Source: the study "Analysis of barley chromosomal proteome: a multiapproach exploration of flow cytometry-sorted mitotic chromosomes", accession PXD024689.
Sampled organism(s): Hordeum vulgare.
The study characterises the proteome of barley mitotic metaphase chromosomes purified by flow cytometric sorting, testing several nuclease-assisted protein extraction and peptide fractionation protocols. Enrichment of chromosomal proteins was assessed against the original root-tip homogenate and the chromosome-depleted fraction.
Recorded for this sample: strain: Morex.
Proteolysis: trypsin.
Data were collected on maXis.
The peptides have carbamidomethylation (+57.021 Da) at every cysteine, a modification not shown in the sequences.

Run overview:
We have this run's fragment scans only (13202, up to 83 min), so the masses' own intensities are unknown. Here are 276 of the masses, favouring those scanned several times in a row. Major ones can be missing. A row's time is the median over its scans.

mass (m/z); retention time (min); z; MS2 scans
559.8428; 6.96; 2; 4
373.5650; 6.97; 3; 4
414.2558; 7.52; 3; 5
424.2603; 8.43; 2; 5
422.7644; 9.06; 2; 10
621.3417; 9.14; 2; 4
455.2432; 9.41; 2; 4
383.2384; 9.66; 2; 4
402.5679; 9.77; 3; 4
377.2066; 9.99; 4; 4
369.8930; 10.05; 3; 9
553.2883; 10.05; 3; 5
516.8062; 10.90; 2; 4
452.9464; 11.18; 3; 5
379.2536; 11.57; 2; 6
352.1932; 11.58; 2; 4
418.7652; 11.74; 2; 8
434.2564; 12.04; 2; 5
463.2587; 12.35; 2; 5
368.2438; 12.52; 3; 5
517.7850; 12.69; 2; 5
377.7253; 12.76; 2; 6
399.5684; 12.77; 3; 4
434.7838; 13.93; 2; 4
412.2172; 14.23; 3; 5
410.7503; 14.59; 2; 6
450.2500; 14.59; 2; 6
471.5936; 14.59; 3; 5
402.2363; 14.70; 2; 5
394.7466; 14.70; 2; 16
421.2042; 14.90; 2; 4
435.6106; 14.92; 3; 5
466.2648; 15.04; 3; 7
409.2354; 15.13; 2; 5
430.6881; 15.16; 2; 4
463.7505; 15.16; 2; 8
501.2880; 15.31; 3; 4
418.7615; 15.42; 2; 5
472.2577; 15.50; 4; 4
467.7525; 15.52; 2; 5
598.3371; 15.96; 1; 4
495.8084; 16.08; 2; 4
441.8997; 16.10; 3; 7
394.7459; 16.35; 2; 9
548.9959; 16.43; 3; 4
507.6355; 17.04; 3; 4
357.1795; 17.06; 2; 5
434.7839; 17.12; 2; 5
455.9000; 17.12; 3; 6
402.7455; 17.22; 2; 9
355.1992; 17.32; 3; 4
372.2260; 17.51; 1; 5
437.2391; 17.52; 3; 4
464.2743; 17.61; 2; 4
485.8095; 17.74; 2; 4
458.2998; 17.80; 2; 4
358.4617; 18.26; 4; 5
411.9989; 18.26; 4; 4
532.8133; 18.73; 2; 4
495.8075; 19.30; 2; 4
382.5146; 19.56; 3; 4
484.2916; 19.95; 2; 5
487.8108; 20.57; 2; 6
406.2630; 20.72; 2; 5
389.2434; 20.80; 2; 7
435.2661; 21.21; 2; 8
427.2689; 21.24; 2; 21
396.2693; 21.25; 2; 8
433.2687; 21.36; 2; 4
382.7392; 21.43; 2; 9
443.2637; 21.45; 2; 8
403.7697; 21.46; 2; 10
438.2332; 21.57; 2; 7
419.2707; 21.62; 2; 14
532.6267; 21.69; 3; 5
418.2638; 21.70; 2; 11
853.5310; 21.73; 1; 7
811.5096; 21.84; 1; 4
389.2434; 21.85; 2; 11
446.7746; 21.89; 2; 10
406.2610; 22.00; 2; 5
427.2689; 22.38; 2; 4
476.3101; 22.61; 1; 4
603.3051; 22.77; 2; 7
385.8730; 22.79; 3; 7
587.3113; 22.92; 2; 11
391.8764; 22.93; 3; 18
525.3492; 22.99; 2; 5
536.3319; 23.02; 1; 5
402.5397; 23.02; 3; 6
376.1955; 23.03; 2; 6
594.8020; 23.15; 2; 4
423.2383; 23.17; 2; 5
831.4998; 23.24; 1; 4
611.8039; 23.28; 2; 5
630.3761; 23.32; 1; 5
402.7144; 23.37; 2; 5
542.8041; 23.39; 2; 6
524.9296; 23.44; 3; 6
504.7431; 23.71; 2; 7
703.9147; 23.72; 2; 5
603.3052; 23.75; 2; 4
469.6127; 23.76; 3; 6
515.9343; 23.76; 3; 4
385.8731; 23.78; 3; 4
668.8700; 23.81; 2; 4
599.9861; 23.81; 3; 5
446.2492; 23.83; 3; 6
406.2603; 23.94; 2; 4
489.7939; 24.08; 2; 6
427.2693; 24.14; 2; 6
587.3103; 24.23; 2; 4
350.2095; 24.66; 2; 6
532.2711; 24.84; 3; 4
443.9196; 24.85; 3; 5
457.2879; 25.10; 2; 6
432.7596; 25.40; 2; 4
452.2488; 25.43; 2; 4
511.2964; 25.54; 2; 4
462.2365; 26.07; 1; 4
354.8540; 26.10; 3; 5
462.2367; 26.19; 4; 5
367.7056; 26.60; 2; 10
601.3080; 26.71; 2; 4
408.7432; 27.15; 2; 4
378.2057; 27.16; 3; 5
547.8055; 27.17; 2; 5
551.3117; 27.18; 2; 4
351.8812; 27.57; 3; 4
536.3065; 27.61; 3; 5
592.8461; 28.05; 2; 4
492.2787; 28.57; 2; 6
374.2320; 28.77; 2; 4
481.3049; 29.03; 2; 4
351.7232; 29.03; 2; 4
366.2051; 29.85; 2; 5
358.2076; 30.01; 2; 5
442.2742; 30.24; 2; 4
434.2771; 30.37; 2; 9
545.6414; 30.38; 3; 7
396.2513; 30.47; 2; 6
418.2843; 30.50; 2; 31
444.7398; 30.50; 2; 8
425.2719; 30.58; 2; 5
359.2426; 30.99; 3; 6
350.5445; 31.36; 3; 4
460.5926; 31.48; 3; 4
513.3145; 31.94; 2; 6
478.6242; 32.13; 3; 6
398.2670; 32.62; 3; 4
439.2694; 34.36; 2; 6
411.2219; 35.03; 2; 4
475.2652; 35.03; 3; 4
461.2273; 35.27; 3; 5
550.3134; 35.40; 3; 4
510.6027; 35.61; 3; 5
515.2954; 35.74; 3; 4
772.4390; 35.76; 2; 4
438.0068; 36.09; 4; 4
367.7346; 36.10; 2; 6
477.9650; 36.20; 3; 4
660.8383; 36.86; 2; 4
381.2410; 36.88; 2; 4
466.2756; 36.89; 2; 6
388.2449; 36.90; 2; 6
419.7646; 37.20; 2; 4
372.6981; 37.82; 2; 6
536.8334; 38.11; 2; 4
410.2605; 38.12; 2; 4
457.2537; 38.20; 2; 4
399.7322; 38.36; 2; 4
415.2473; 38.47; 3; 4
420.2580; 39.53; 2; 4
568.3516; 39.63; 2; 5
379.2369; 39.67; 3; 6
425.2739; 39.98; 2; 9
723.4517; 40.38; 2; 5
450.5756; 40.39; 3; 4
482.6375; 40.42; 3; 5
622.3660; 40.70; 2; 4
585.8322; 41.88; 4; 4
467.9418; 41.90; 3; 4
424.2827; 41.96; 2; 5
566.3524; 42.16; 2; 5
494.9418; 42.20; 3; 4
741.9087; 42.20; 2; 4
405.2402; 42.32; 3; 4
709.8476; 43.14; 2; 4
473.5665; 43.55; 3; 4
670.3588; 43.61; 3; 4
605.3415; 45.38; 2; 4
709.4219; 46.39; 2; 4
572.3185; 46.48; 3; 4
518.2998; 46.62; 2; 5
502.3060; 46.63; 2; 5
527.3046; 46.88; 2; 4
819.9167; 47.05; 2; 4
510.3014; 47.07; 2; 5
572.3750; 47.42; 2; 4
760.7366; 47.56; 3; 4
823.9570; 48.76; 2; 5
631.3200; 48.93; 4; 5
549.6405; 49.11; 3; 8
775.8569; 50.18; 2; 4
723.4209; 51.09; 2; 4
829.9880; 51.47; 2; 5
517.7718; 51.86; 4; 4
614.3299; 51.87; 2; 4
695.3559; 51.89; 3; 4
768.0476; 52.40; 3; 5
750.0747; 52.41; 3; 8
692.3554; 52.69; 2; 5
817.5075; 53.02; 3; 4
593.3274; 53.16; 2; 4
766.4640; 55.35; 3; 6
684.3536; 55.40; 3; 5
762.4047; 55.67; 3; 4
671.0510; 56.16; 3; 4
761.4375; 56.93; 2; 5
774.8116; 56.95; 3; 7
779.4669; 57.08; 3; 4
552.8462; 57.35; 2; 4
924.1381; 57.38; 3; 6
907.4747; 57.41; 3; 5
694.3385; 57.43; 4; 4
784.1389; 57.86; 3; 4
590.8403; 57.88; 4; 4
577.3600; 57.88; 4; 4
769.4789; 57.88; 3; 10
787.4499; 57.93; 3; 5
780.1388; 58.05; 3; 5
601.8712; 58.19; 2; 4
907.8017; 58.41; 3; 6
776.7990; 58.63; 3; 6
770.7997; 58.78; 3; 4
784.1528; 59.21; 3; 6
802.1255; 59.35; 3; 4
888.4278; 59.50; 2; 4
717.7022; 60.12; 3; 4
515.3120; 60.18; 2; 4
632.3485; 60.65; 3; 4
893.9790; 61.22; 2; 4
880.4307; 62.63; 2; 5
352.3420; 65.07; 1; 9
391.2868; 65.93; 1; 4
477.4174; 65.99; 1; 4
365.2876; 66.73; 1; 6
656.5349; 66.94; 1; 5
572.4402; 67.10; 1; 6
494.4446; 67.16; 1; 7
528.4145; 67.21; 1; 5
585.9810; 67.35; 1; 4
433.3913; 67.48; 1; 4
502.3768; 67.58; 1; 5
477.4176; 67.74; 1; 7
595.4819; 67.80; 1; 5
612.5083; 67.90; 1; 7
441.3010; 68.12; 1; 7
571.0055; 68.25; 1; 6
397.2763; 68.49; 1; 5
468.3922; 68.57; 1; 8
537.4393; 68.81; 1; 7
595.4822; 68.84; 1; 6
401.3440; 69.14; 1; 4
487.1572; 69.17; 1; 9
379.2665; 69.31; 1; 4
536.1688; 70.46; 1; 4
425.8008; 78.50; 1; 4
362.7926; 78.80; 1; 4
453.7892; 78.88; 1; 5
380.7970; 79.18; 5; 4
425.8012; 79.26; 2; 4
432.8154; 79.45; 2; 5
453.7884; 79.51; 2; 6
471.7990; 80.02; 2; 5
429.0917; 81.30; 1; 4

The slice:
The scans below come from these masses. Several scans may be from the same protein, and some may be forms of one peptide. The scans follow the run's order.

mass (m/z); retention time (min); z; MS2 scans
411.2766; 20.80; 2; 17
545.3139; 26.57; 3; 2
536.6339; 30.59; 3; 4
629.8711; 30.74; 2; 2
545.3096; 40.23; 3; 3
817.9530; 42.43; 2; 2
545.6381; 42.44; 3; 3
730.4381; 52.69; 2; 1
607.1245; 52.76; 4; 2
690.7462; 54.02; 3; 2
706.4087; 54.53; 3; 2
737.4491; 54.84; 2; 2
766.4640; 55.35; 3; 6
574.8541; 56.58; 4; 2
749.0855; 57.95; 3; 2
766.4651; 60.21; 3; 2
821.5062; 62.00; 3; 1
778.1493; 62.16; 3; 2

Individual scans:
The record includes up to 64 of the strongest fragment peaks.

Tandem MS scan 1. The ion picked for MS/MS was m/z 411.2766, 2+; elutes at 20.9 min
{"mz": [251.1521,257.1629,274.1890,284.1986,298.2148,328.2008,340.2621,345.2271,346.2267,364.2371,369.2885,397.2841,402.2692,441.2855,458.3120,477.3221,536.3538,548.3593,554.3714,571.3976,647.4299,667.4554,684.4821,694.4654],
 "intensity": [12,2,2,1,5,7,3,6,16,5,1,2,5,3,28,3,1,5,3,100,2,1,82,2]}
Ions assigned:
- 251.1521: b2
- 257.1629: y2-17
- 274.1890: y2
- 284.1986: LAV internal
- 298.2148: LLA internal
- 328.2008: y3-17
- 340.2621: LLL internal
- 345.2271: y3
- 346.2267: b3-18
- 364.2371: b3
- 397.2841: LLAV internal
- 402.2692: prec-18^2
- 441.2855: y4-17
- 458.3120: y4
- 477.3221: b4
- 548.3593: b5
- 554.3714: y5-17
- 571.3976: y5
- 647.4299: b6
- 667.4554: y6-17
- 684.4821: y6
Putative IDs:
1. HLLLAVR (confidence 99%)

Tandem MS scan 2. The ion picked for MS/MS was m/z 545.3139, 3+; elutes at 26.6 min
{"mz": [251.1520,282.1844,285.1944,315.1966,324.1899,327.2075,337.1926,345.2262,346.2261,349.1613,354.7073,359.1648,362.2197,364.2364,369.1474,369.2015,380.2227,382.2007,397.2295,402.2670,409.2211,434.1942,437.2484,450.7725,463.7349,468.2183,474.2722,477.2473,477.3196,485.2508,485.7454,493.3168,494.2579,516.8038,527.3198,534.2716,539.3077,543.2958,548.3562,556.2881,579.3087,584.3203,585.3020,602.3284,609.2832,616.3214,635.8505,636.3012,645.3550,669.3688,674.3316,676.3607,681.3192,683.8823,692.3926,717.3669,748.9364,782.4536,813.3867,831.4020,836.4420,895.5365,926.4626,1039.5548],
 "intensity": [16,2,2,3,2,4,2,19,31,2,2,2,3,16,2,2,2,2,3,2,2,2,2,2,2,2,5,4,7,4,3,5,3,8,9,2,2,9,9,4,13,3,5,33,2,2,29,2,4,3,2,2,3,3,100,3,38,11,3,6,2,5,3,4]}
Against scan 1, this peptide measures about 812.38 Da heavier. Recurring here: scan 1's b2, b3, b4 and b5.
Ions assigned:
- 251.1520: b2
- 345.2262: y3
- 346.2261: b3-18
- 364.2364: b3
- 402.2670: b7^2
- 450.7725: b8-17^2
- 474.2722: y4
- 477.3196: b4
- 485.2508: y8-18^2
- 485.7454: y8-17^2
- 494.2579: y8^2
- 516.8038: b9^2
- 539.3077: prec-18^3
- 548.3562: b5
- 579.3087: y10^2
- 584.3203: y5-18
- 585.3020: y5-17
- 602.3284: y5
- 635.8505: y11^2
- 645.3550: b11^2
- 683.8823: y12-17^2
- 692.3926: y12^2
- 748.9364: y13^2
- 813.3867: y7-18
- 831.4020: y7
Putative IDs:
1. HLLLAVRNDQELGR (confidence 99%)

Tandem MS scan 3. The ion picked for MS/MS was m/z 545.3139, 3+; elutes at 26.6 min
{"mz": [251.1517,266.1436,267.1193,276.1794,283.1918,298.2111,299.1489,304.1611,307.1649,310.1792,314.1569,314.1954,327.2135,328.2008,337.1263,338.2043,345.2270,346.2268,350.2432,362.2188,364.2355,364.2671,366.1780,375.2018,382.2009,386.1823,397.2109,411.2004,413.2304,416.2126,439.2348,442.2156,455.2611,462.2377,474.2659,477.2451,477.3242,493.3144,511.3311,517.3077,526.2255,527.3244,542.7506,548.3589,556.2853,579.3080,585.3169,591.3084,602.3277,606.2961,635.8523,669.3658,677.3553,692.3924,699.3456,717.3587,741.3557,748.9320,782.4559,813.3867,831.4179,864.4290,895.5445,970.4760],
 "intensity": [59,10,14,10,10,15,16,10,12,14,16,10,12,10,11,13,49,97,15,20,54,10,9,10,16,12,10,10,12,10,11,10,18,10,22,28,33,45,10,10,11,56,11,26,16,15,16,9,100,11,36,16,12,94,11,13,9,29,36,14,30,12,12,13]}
The same precursor as scan 2 and at about the same time. Recurring here: scan 2's b5, y3, y4, y5, y10^2, y11^2, y12^2 and y13^2.
Ions assigned:
- 251.1517: b2
- 327.2135: y3-18
- 328.2008: y3-17
- 345.2270: y3
- 346.2268: b3-18
- 364.2355: b3
- 386.1823: RND internal
- 474.2659: y4
- 477.3242: b4
- 548.3589: b5
- 579.3080: y10^2
- 602.3277: y5
- 635.8523: y11^2
- 692.3924: y12^2
- 699.3456: y6-18
- 717.3587: y6
- 748.9320: y13^2
- 813.3867: y7-18
- 970.4760: y8-17
Putative IDs:
1. HLLLAVRNDQELGR (confidence 99%)

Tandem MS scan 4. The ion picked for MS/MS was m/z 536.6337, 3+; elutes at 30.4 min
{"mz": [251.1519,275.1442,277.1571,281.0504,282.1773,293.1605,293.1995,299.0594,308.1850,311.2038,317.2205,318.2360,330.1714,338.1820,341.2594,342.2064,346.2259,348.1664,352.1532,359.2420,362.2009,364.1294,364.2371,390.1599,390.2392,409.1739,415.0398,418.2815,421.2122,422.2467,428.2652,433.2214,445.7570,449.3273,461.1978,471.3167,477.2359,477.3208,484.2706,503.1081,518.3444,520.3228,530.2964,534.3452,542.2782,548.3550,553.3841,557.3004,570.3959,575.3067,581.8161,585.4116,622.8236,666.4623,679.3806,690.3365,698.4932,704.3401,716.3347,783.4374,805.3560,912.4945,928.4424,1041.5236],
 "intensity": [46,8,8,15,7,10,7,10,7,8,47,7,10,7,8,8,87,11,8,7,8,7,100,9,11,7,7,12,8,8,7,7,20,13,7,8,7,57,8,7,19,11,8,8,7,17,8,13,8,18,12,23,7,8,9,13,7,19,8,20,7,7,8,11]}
Against scan 1, this peptide measures about 786.34 Da heavier. Recurring here: scan 1's b2, b3, b4 and b5.
Ions assigned:
- 251.1519: b2
- 317.2205: y3
- 346.2259: b3-18
- 364.2371: b3
- 449.3273: a4
- 477.3208: b4
- 548.3550: b5
- 557.3004: y5-18
- 575.3067: y5
- 581.8161: b10^2
- 622.8236: y11^2
- 679.3806: y12^2
- 690.3365: y6
- 805.3560: y7
Putative IDs:
1. HLLLAVRN(+0.98)DEELGK (confidence 99%)

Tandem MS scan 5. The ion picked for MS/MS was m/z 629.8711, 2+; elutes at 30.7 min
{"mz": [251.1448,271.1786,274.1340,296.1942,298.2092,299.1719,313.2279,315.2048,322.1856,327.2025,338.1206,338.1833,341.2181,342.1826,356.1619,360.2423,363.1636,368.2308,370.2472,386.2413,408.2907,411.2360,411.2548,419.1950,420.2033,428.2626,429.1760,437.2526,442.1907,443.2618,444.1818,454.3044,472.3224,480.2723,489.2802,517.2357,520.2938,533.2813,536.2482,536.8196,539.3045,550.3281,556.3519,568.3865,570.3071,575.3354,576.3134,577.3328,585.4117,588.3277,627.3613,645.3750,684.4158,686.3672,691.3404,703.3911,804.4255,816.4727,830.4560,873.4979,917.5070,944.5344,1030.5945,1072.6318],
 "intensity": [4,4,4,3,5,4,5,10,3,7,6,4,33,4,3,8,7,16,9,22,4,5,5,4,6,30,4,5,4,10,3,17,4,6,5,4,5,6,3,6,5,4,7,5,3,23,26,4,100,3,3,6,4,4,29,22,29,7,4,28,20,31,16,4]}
Ions assigned:
- 299.1719: GLQ internal
- 315.2048: b3
- 368.2308: b4-18
- 370.2472: KAGL internal
- 386.2413: b4
- 411.2360: y4-17
- 428.2626: y4
- 437.2526: y8^2
- 443.2618: b5
- 536.8196: y10^2
- 556.3519: b6
- 575.3354: y5
- 686.3672: y6-17
- 703.3911: y6
- 816.4727: y7
- 873.4979: y8
- 944.5344: y9
- 1072.6318: y10
Putative IDs:
1. SVKAGLQFPVGR (confidence 99%)

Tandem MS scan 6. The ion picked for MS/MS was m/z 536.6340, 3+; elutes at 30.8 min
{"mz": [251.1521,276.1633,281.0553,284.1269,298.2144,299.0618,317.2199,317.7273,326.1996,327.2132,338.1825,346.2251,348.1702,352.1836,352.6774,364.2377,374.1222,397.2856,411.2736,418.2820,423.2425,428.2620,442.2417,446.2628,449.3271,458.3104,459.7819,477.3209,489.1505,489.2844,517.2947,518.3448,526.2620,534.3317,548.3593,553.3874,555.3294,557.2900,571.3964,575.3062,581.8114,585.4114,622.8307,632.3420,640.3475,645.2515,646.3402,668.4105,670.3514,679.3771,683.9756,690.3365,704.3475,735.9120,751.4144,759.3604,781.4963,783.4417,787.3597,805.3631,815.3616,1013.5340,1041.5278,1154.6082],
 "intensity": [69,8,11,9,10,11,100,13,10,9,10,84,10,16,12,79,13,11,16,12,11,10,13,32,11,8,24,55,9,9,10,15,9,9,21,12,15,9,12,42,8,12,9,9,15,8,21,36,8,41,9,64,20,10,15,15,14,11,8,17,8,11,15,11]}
The same precursor as scan 4 and at about the same time. Recurring here: that scan's b5, b10^2, y3, y5, y6, y7, y11^2 and y12^2.
Ions assigned:
- 251.1521: b2
- 298.2144: LLA internal
- 317.2199: y3
- 327.2132: AVR internal
- 346.2251: b3-18
- 364.2377: b3
- 374.1222: DEE internal
- 397.2856: LLAV internal
- 442.2417: AVRN(+0.98) internal
- 446.2628: y4
- 449.3271: a4
- 459.7819: b8^2
- 477.3209: b4
- 489.1505: N(+0.98)DEE internal
- 517.2947: b9^2
- 548.3593: b5
- 557.2900: y5-18
- 575.3062: y5
- 581.8114: b10^2
- 622.8307: y11^2
- 646.3402: b11^2
- 679.3771: y12^2
- 690.3365: y6
- 735.9120: y13^2
- 787.3597: y7-18
- 805.3631: y7
Putative IDs:
1. HLLLAVRN(+0.98)DEELGK (confidence 99%)

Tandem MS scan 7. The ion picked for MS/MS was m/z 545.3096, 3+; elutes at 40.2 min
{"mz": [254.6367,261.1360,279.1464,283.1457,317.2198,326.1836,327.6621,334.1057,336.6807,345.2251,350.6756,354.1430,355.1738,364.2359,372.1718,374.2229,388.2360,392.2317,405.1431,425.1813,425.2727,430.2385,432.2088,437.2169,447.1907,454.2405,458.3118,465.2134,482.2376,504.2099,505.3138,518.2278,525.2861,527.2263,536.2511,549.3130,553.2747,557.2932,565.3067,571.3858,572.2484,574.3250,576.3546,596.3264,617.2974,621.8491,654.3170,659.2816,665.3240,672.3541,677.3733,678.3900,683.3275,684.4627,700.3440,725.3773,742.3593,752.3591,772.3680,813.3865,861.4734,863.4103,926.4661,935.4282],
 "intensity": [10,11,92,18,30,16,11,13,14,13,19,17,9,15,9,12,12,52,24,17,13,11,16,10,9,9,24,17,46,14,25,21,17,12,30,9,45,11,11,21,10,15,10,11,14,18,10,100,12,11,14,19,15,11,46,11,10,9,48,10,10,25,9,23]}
Ions assigned:
- 261.1360: b2-18
- 279.1464: b2
- 317.2198: y3
- 364.2359: a3
- 374.2229: b3-18
- 392.2317: b3
- 505.3138: b4
- 557.2932: y5-17
- 565.3067: y10^2
- 574.3250: y5
- 576.3546: b5
- 621.8491: y11^2
- 678.3900: y12^2
Putative IDs:
1. (+27.99)-HLLLAVRNDQELGK (confidence 30%)

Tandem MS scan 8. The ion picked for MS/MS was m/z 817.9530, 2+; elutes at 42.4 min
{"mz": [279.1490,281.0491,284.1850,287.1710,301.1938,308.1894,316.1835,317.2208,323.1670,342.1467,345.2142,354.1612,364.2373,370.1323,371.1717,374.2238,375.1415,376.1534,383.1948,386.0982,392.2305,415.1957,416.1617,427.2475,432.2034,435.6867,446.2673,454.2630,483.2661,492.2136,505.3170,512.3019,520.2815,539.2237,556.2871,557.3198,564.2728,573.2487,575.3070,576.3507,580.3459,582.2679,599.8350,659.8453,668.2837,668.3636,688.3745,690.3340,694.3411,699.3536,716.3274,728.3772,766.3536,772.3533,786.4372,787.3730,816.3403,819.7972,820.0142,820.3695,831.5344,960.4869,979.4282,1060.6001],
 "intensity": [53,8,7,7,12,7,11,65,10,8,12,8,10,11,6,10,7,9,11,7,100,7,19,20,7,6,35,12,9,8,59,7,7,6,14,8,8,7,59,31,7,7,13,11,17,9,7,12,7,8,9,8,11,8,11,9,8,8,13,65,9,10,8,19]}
Relative to scan 6, the neutral mass is about 27.01 Da heavier. The peaks in common include scan 6's y3, y4, y5 and y6. Moved by the same mass, divided by the ion's charge: that scan's b11^2 to 659.8453.
Ions assigned:
- 279.1490: b2
- 317.2208: y3
- 364.2373: a3
- 374.2238: b3-18
- 392.2305: b3
- 446.2673: y4
- 505.3170: b4
- 575.3070: y5
- 576.3507: b5
- 659.8453: b11^2
- 690.3340: y6
- 831.5344: b7
- 960.4869: y8
- 1060.6001: b9
Putative IDs:
1. (+27.99)-HLLLAVRNDEELGK (confidence 70%)

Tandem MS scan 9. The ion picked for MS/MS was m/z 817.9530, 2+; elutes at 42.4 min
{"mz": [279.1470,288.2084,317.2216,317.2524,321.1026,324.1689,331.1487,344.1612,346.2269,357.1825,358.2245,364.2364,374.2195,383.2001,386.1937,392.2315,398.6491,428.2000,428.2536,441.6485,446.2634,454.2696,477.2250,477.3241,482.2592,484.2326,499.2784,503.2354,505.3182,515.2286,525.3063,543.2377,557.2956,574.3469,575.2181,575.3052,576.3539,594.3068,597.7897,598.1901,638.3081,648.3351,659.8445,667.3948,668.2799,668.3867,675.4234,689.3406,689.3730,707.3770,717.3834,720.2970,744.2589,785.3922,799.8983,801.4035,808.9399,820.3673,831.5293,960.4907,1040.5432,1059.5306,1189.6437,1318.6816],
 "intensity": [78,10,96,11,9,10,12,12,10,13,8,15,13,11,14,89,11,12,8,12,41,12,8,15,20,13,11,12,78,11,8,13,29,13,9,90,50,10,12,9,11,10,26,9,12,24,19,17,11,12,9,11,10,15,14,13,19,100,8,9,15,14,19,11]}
Against scan 6, this peptide measures about 27.01 Da heavier. Shared peaks include that scan's y3, y4 and y5. Shifted by that mass, divided by the ion's charge: scan 6's b11^2 to 659.8445.
Ions assigned:
- 279.1470: b2
- 317.2216: y3
- 364.2364: a3
- 374.2195: b3-18
- 392.2315: b3
- 428.2536: y4-18
- 446.2634: y4
- 477.3241: a4
- 505.3182: b4
- 557.2956: y5-18
- 575.3052: y5
- 576.3539: b5
- 659.8445: b11^2
- 675.4234: b6
- 707.3770: b12-18^2
- 808.9399: prec-18^2
- 831.5293: b7
- 960.4907: y8
- 1189.6437: b10
- 1318.6816: b11
Putative IDs:
1. (+27.99)-HLLLAVRNDEELGK (confidence 70%)

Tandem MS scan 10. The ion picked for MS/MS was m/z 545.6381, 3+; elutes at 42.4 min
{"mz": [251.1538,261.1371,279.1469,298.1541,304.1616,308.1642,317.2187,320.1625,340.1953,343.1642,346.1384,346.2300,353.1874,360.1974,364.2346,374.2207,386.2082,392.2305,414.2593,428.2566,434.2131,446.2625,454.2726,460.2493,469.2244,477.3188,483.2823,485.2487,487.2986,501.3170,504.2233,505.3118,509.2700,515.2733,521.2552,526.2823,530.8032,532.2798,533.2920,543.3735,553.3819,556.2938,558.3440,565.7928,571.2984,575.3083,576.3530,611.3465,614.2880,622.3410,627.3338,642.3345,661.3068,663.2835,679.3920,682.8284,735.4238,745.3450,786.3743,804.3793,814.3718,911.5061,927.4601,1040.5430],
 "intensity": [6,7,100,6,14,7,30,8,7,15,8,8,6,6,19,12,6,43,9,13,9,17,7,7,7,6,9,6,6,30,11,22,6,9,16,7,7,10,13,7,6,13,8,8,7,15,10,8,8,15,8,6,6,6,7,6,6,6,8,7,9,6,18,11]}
Relative to scan 6, the neutral mass is about 27.01 Da heavier. The peaks in common include that scan's y3, y4 and y5. Moved by the same mass, divided by the ion's charge: that scan's b9^2 to 530.8032.
Ions assigned:
- 251.1538: a2
- 261.1371: b2-18
- 279.1469: b2
- 317.2187: y3
- 364.2346: a3
- 374.2207: b3-18
- 392.2305: b3
- 428.2566: y4-18
- 446.2625: y4
- 477.3188: a4
- 485.2487: VRND internal
- 487.2986: b4-18
- 505.3118: b4
- 530.8032: b9^2
- 558.3440: b5-18
- 565.7928: y10^2
- 575.3083: y5
- 576.3530: b5
- 622.3410: y11^2
- 735.4238: y13^2
- 786.3743: y7-18
- 804.3793: y7
Putative IDs:
1. (+27.99)-HLLLAVRNDEELGK (confidence 85%)

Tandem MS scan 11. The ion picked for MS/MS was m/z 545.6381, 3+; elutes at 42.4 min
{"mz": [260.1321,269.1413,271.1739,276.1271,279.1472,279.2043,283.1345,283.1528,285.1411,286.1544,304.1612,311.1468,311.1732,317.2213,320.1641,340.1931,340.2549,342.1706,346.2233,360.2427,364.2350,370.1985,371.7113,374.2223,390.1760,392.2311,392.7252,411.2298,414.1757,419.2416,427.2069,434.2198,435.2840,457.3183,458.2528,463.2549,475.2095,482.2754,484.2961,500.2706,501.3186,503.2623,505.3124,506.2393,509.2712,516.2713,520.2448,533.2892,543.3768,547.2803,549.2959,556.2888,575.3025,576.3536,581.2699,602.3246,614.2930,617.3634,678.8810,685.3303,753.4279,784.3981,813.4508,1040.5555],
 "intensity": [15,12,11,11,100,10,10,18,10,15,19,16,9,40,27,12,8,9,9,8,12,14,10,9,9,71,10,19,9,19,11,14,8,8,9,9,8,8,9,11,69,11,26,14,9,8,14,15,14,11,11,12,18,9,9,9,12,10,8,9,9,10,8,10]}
Ions assigned:
- 279.1472: b2
- 317.2213: y3
- 364.2350: a3
- 374.2223: b3-18
- 392.2311: b3
- 505.3124: b4
- 575.3025: y5
- 576.3536: b5
- 678.8810: y12^2
Putative IDs:
1. (+27.99)-HLLLAVRNDEELGK (confidence 35%)

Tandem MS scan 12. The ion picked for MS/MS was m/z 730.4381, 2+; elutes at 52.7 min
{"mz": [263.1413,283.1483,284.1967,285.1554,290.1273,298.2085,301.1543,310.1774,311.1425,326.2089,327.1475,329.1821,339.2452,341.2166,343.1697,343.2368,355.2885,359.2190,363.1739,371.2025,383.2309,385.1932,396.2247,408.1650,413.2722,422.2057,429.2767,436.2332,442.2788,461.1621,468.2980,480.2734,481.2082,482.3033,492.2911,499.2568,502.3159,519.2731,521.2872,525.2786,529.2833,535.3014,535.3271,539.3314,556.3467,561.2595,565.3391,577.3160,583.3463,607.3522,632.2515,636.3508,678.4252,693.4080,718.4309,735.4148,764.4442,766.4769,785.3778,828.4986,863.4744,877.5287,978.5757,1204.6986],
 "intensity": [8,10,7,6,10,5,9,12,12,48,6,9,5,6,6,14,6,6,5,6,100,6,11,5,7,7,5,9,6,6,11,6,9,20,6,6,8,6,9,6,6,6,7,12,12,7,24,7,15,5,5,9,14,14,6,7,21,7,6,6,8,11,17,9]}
Ions assigned:
- 326.2089: b3
- 329.1821: AGVT internal
- 343.2368: y3
- 383.2309: b4
- 482.3033: b5
- 539.3314: y11^2
- 556.3467: y6
- 565.3391: b6-18
- 583.3463: b6
- 678.4252: b7-18
- 693.4080: y7
- 764.4442: y8
- 877.5287: y9
- 978.5757: y10
Putative IDs:
1. (+27.99)-LLAGVTIAHGGVVPK (confidence 90%)

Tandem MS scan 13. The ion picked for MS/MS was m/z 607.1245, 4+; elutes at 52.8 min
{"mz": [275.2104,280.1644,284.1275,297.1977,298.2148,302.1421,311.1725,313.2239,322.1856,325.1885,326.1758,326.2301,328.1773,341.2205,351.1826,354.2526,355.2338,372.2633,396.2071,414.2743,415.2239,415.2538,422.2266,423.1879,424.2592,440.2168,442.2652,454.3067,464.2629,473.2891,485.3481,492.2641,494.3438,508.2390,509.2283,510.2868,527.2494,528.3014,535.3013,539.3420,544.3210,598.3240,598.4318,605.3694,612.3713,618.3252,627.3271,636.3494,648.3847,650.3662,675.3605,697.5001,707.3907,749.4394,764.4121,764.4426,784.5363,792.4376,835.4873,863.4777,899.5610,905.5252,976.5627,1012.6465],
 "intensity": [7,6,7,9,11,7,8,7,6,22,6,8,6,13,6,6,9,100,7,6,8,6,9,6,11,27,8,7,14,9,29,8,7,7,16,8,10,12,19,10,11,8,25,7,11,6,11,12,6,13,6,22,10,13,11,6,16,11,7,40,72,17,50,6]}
Ions assigned:
- 275.2104: y2
- 298.2148: b3
- 325.1885: IPN internal
- 341.2205: LAGV internal
- 351.1826: HGGV internal
- 354.2526: y3-18
- 355.2338: b4
- 372.2633: y3
- 415.2239: IN(+0.98)SV internal
- 424.2592: VIPN internal
- 440.2168: PNIN(+0.98) internal
- 454.3067: b5
- 485.3481: y4
- 527.2494: PNIN(+0.98)S internal
- 598.4318: y5
- 612.3713: y11^2
- 697.5001: y6
- 784.5363: y7
- 835.4873: y16-17^2
- 899.5610: y8
- 905.5252: b19-18^2
- 1012.6465: y9
Putative IDs:
1. LLAGVTIAHGGVIPNIN(+0.98)SVLLPKK (confidence 98%)

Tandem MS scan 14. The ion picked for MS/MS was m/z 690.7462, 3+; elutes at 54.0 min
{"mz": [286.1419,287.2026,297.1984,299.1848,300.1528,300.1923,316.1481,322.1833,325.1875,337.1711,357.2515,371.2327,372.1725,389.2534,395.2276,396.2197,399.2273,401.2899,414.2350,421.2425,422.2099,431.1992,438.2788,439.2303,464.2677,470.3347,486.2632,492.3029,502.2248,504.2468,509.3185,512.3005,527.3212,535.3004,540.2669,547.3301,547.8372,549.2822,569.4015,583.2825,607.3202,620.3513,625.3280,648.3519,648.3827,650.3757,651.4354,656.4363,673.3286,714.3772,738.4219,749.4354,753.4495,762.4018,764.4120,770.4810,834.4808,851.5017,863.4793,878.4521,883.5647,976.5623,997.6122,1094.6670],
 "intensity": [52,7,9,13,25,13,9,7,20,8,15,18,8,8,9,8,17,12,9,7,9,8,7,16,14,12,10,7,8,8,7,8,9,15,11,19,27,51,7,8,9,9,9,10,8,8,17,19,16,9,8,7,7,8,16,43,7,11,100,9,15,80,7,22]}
Ions assigned:
- 300.1923: SVL internal
- 325.1875: IPN internal
- 357.2515: y3
- 371.2327: GVTI internal
- 414.2350: INSV internal
- 439.2303: PNIN internal
- 470.3347: y4
- 547.8372: y10^2
- 569.4015: y5
- 650.3757: b7
- 656.4363: y6
- 753.4495: y7-17
- 764.4120: b9
- 770.4810: y7
- 863.4793: b10
- 883.5647: y8
- 976.5623: b11
- 997.6122: y9
- 1094.6670: y10
Putative IDs:
1. AGVTIAHGGVIPNINSVLLPK (confidence 99%)

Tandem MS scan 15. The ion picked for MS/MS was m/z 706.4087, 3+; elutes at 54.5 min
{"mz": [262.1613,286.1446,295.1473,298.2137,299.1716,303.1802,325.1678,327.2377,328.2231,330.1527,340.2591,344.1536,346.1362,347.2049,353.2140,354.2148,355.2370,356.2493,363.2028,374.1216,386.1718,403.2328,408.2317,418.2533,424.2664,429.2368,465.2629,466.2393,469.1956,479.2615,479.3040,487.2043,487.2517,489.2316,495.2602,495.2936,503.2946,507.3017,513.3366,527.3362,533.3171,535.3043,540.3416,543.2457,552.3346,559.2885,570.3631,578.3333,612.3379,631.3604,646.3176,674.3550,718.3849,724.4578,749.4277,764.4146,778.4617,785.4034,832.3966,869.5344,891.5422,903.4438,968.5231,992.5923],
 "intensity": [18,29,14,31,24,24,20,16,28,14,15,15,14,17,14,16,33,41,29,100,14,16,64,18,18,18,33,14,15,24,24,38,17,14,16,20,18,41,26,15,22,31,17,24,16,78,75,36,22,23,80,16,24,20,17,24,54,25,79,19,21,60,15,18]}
Ions assigned:
- 298.2137: LLA internal
- 354.2148: y7^2
- 355.2370: LLAG internal
- 374.1216: b3
- 469.1956: b4-18
- 487.2043: b4
- 513.3366: y5
- 570.3631: y6
- 778.4617: y8
- 785.4034: b7
- 891.5422: y9
- 992.5923: y10
Putative IDs:
1. DEELGKLLAGVTIAHGGVIPK (confidence 90%)

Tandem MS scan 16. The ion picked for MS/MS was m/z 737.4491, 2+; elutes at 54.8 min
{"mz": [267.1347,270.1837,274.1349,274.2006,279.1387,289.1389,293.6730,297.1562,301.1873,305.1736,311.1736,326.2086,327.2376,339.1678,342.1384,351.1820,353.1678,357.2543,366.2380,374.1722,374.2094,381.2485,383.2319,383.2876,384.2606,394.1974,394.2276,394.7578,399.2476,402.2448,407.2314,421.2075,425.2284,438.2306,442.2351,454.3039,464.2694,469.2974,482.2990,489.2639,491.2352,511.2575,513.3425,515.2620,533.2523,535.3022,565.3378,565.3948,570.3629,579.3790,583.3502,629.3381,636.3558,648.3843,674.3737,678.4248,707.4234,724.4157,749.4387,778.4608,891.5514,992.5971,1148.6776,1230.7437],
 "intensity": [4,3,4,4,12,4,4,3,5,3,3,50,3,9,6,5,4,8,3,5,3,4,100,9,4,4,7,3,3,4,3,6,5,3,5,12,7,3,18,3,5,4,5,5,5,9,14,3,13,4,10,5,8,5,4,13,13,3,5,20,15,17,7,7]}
Compared with scan 15, this peptide measures about 643.32 Da lighter. Shared peaks include that scan's y5, y6, y8, y9 and y10.
Ions assigned:
- 270.1837: GVI internal
- 326.2086: b3
- 351.1820: HGGV internal
- 357.2543: y3
- 383.2319: b4
- 454.3039: a5
- 482.2990: b5
- 513.3425: y5
- 565.3378: b6-18
- 570.3629: y6
- 583.3502: b6
- 678.4248: b7-18
- 707.4234: y7
- 778.4608: y8
- 891.5514: y9
- 992.5971: y10
- 1148.6776: y12
- 1230.7437: b13
Putative IDs:
1. (+27.99)-LLAGVTIAHGGVIPK (confidence 90%)

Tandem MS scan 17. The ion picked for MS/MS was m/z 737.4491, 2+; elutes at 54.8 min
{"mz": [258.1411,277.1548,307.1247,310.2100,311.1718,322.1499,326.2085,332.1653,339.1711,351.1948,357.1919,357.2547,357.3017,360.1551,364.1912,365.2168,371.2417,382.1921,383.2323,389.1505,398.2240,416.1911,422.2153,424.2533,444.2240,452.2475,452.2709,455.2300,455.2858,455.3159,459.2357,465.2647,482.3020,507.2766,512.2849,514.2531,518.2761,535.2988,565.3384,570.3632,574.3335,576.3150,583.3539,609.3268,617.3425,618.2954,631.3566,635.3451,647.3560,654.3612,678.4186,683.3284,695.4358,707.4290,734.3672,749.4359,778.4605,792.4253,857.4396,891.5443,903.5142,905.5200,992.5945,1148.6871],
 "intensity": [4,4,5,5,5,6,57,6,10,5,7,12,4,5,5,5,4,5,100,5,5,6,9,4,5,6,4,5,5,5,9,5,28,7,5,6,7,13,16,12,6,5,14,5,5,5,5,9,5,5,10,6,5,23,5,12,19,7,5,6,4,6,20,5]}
The same precursor as scan 16 and at about the same time. Recurring here: scan 16's b6, y3, y6, y7, y8, y9, y10 and y12.
Ions assigned:
- 326.2085: b3
- 357.2547: y3
- 365.2168: b4-18
- 383.2323: b4
- 482.3020: b5
- 565.3384: b6-18
- 570.3632: y6
- 583.3539: b6
- 678.4186: b7-18
- 707.4290: y7
- 778.4605: y8
- 891.5443: y9
- 992.5945: y10
- 1148.6871: y12
Putative IDs:
1. (+27.99)-LLAGVTIAHGGVIPK (confidence 90%)

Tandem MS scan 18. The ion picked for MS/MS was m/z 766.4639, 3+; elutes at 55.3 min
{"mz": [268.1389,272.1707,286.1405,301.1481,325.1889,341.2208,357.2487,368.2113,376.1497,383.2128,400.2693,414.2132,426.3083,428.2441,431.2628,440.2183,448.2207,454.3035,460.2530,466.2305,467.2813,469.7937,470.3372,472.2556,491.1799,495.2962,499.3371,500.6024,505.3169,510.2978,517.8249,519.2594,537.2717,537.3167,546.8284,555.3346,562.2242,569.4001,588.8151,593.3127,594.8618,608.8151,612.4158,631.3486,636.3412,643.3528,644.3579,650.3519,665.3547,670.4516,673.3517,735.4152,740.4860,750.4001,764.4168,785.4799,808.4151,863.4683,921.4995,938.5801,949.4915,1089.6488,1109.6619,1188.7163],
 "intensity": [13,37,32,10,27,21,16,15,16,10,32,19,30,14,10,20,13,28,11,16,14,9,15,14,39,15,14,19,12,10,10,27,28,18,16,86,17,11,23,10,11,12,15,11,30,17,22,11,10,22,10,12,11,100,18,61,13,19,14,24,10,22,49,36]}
Ions assigned:
- 325.1889: PNI internal
- 341.2208: LAGV internal
- 357.2487: y3
- 426.3083: a5
- 440.2183: PNIN(+0.98) internal
- 454.3035: b5
- 467.2813: b10^2
- 470.3372: y4
- 555.3346: y10^2
- 569.4001: y5
- 594.8618: b13^2
- 670.4516: y6
- 785.4799: y7
- 1089.6488: b12
- 1109.6619: y10
- 1188.7163: b13
Putative IDs:
1. LLAGVTIAHGGVVPNIN(+0.98)TVLLPK (confidence 90%)

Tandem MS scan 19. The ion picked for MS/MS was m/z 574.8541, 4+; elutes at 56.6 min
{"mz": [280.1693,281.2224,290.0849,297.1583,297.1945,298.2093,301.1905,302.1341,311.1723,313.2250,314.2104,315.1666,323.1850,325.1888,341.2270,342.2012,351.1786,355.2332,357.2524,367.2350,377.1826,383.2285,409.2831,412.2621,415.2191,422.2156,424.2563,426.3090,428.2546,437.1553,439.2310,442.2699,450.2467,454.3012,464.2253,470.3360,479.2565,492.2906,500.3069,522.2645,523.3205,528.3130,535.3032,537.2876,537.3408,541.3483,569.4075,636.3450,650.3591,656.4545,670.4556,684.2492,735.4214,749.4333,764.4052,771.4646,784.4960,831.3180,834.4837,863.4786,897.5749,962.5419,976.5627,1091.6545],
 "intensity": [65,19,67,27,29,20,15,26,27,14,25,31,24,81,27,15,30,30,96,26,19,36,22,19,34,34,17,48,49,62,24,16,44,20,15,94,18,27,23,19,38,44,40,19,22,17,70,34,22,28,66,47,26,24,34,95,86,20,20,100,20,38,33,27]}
Against scan 18, the neutral mass is about 0.98 Da lighter. The peaks in common include scan 18's b5, y3, y4, y5 and y6. Shifted by that mass: scan 18's y7 to 784.4960.
Ions assigned:
- 297.1583: NTV-18 internal
- 298.2093: b3
- 311.1723: VPN internal
- 314.2104: VTI internal
- 315.1666: NTV internal
- 325.1888: PNI internal
- 351.1786: HGGV internal
- 355.2332: b4
- 357.2524: y3
- 424.2563: VPNI internal
- 426.3090: a5
- 428.2546: INTV internal
- 439.2310: PNIN internal
- 454.3012: b5
- 470.3360: y4
- 537.3408: b6-18
- 569.4075: y5
- 670.4556: y6
- 784.4960: y7
- 897.5749: y8
- 1091.6545: y10-17
Putative IDs:
1. LLAGVTIAHGGVVPNINTVLLPK (confidence 90%)

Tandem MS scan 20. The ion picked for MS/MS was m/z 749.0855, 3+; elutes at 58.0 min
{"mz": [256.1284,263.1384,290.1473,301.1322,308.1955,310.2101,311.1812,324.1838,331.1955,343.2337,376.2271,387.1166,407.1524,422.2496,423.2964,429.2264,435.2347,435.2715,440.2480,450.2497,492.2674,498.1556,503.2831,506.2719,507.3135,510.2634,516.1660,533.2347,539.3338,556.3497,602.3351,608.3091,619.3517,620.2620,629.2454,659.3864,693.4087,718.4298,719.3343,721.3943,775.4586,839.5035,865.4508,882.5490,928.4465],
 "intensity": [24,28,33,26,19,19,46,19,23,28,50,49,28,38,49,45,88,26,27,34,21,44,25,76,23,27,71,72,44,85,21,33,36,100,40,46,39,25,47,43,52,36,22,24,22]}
Ions assigned:
- 343.2337: y3
- 387.1166: b3
- 498.1556: b4-18
- 516.1660: b4
- 539.3338: y11^2
- 556.3497: y6
- 629.2454: b5
- 693.4087: y7
- 865.4508: b17-17^2
Putative IDs:
1. (+27.99)-NDEELGKLLAGVTIAHGGVVPK (confidence 40%)

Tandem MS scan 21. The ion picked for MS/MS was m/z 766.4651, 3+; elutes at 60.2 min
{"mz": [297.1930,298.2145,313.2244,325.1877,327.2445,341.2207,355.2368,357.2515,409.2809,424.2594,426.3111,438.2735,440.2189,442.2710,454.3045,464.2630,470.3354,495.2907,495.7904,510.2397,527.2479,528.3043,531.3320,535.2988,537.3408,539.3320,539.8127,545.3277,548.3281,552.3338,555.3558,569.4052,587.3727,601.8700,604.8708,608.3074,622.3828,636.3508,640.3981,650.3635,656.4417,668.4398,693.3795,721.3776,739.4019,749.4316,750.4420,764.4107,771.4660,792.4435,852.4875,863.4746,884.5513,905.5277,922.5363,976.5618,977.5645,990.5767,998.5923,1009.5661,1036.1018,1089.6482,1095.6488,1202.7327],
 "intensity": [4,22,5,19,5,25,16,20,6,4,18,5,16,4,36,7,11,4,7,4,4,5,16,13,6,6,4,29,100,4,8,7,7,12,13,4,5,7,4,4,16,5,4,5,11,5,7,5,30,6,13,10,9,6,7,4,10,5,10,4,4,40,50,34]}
Against scan 13, the neutral mass is about 128.10 Da lighter. Shared peaks include scan 13's b3, b4 and b5. Moved by the same mass: that scan's y4 to 357.2515 (y3 here), y5 to 470.3354 (y4 here), y6 to 569.4052 (y5 here), y7 to 656.4417 (y6 here), y8 to 771.4660 (y7 here).
Ions assigned:
- 298.2145: b3
- 325.1877: IPN internal
- 341.2207: LAGV internal
- 355.2368: b4
- 357.2515: y3
- 424.2594: VIPN internal
- 426.3111: a5
- 438.2735: IPNI internal
- 440.2189: PNIN(+0.98) internal
- 454.3045: b5
- 470.3354: y4
- 495.7904: b11^2
- 527.2479: PNIN(+0.98)S internal
- 537.3408: b6-18
- 539.8127: y10-17^2
- 545.3277: b12^2
- 548.3281: y10^2
- 555.3558: b6
- 569.4052: y5
- 601.8700: b13^2
- 604.8708: y11^2
- 656.4417: y6
- 668.4398: b7
- 771.4660: y7
- 884.5513: y8
- 905.5277: b19-18^2
- 922.5363: y18^2
- 990.5767: b11
- 998.5923: y9
- 1036.1018: y21^2
- 1089.6482: b12
- 1095.6488: y10
- 1202.7327: b13
Putative IDs:
1. LLAGVTIAHGGVIPNIN(+0.98)SVLLPK (confidence 99%)

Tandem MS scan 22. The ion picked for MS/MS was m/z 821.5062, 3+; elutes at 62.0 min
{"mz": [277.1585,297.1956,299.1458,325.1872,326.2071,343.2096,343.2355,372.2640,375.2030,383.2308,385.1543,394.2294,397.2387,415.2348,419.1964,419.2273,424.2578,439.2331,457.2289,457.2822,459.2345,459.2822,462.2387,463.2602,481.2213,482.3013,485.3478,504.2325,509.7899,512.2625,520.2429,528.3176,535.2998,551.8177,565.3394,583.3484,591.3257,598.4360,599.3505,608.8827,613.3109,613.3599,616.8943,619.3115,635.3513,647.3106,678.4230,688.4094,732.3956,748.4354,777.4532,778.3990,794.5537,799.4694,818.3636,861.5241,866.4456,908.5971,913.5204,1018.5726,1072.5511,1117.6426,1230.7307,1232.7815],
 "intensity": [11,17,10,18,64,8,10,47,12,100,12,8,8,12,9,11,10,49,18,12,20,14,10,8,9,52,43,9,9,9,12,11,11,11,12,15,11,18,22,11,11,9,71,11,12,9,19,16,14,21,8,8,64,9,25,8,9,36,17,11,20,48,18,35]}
Ions assigned:
- 325.1872: IPN internal
- 326.2071: b3
- 372.2640: y3
- 383.2308: b4
- 424.2578: VIPN internal
- 439.2331: PNIN internal
- 482.3013: b5
- 485.3478: y4
- 509.7899: b11^2
- 565.3394: b6-18
- 583.3484: b6
- 598.4360: y5
- 616.8943: y11^2
- 635.3513: PNINPV internal
- 678.4230: b7-18
- 794.5537: y7
- 908.5971: y8
- 1018.5726: b11
- 1117.6426: b12
- 1230.7307: b13
- 1232.7815: y11
Putative IDs:
1. (+27.99)-LLAGVTIAHGGVIPNINPVLLPKK (confidence 60%)
2. (+27.99)-LLAGVTIAHGGVLPNINPVLLPKK (confidence 25%)

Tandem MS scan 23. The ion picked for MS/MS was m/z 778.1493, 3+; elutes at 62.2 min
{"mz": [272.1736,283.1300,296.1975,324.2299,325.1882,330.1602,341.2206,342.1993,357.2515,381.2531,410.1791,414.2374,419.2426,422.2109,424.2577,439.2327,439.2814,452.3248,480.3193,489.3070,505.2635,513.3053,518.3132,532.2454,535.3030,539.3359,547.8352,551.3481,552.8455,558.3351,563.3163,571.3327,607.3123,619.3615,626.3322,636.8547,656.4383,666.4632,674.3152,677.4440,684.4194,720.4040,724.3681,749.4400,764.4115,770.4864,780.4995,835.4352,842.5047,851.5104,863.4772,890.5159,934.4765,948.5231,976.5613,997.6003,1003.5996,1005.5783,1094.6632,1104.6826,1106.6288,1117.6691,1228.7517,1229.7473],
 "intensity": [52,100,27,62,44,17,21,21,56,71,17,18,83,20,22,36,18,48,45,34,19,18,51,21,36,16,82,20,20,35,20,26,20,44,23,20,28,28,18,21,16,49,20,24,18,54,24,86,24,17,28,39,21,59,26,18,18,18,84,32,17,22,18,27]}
Ions assigned:
- 357.2515: y3
- 452.3248: y4-18
- 552.8455: y10^2
- 666.4632: y6
- 780.4995: y7
- 1104.6826: y10
- 1228.7517: b13
Putative IDs:
1. LLAGVTIAYGGVLPNINPVLLPK (confidence 60%)

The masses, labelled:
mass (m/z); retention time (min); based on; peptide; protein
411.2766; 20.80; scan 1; HLLLAVR; Histone H2A (A0A8I6YSV9)
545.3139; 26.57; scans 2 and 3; HLLLAVRNDQELGR; Histone H2A (A0A8I6YSV9)
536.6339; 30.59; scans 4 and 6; HLLLAVRN(+0.98)DEELGK; a variant or close relative of Histone H2A (A0A8I6YSV9)
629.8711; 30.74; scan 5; SVKAGLQFPVGR; Histone H2A (A0A8I6YSV9)
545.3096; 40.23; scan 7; (+27.99)-HLLLAVRNDQELGK (only a guess); a variant or close relative of Histone H2A (A0A8I6YSV9), if the peptide is right
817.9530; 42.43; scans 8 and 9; (+27.99)-HLLLAVRNDEELGK (uncertain); a variant or close relative of Histone H2A (A0A8I6YSV9), if the peptide is right
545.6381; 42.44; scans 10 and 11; (+27.99)-HLLLAVRNDEELGK; a variant or close relative of Histone H2A (A0A8I6YSV9)
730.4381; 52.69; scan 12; (+27.99)-LLAGVTIAHGGVVPK; a variant or close relative of Histone H2A (A0A8I6YSV9)
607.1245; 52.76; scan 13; LLAGVTIAHGGVIPNIN(+0.98)SVLLPKK; a variant or close relative of Histone H2A (A0A8I6YSV9)
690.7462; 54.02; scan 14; AGVTIAHGGVIPNINSVLLPK; a variant or close relative of Histone H2A (A0A8I6YSV9)
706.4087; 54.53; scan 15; DEELGKLLAGVTIAHGGVIPK; a variant or close relative of Histone H2A (A0A8I6YSV9)
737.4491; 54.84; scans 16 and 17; (+27.99)-LLAGVTIAHGGVIPK; a variant or close relative of Histone H2A (A0A8I6YSV9)
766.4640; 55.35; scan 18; LLAGVTIAHGGVVPNIN(+0.98)TVLLPK; a variant or close relative of Histone H2A (A0A8I6YSV9)
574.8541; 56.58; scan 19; LLAGVTIAHGGVVPNINTVLLPK; a variant or close relative of Histone H2A (A0A8I6YSV9)
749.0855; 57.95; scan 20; (+27.99)-NDEELGKLLAGVTIAHGGVVPK (only a guess); a variant or close relative of Histone H2A (A0A8I6YSV9), if the peptide is right
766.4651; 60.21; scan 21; LLAGVTIAHGGVIPNIN(+0.98)SVLLPK; a variant or close relative of Histone H2A (A0A8I6YSV9)
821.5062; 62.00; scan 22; (+27.99)-LLAGVTIAHGGVIPNINPVLLPKK (I or L uncertain); a variant or close relative of Histone H2A (A0A8I6YSV9)
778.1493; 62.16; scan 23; LLAGVTIAYGGVLPNINPVLLPK (uncertain); a variant or close relative of Histone H2A (A0A8I6YSV9), if the peptide is right

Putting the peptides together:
- Scans 1, 2, 3, 4, 5, 6, 10, 12, 13, 14, 15, 16, 17, 18, 19, 21 and 22: 12 peptides of Histone H2A (LOC123413589, A0A8I6YSV9) or of its close relatives. Scans 7, 8, 9, 11, 20 and 23 may belong here too.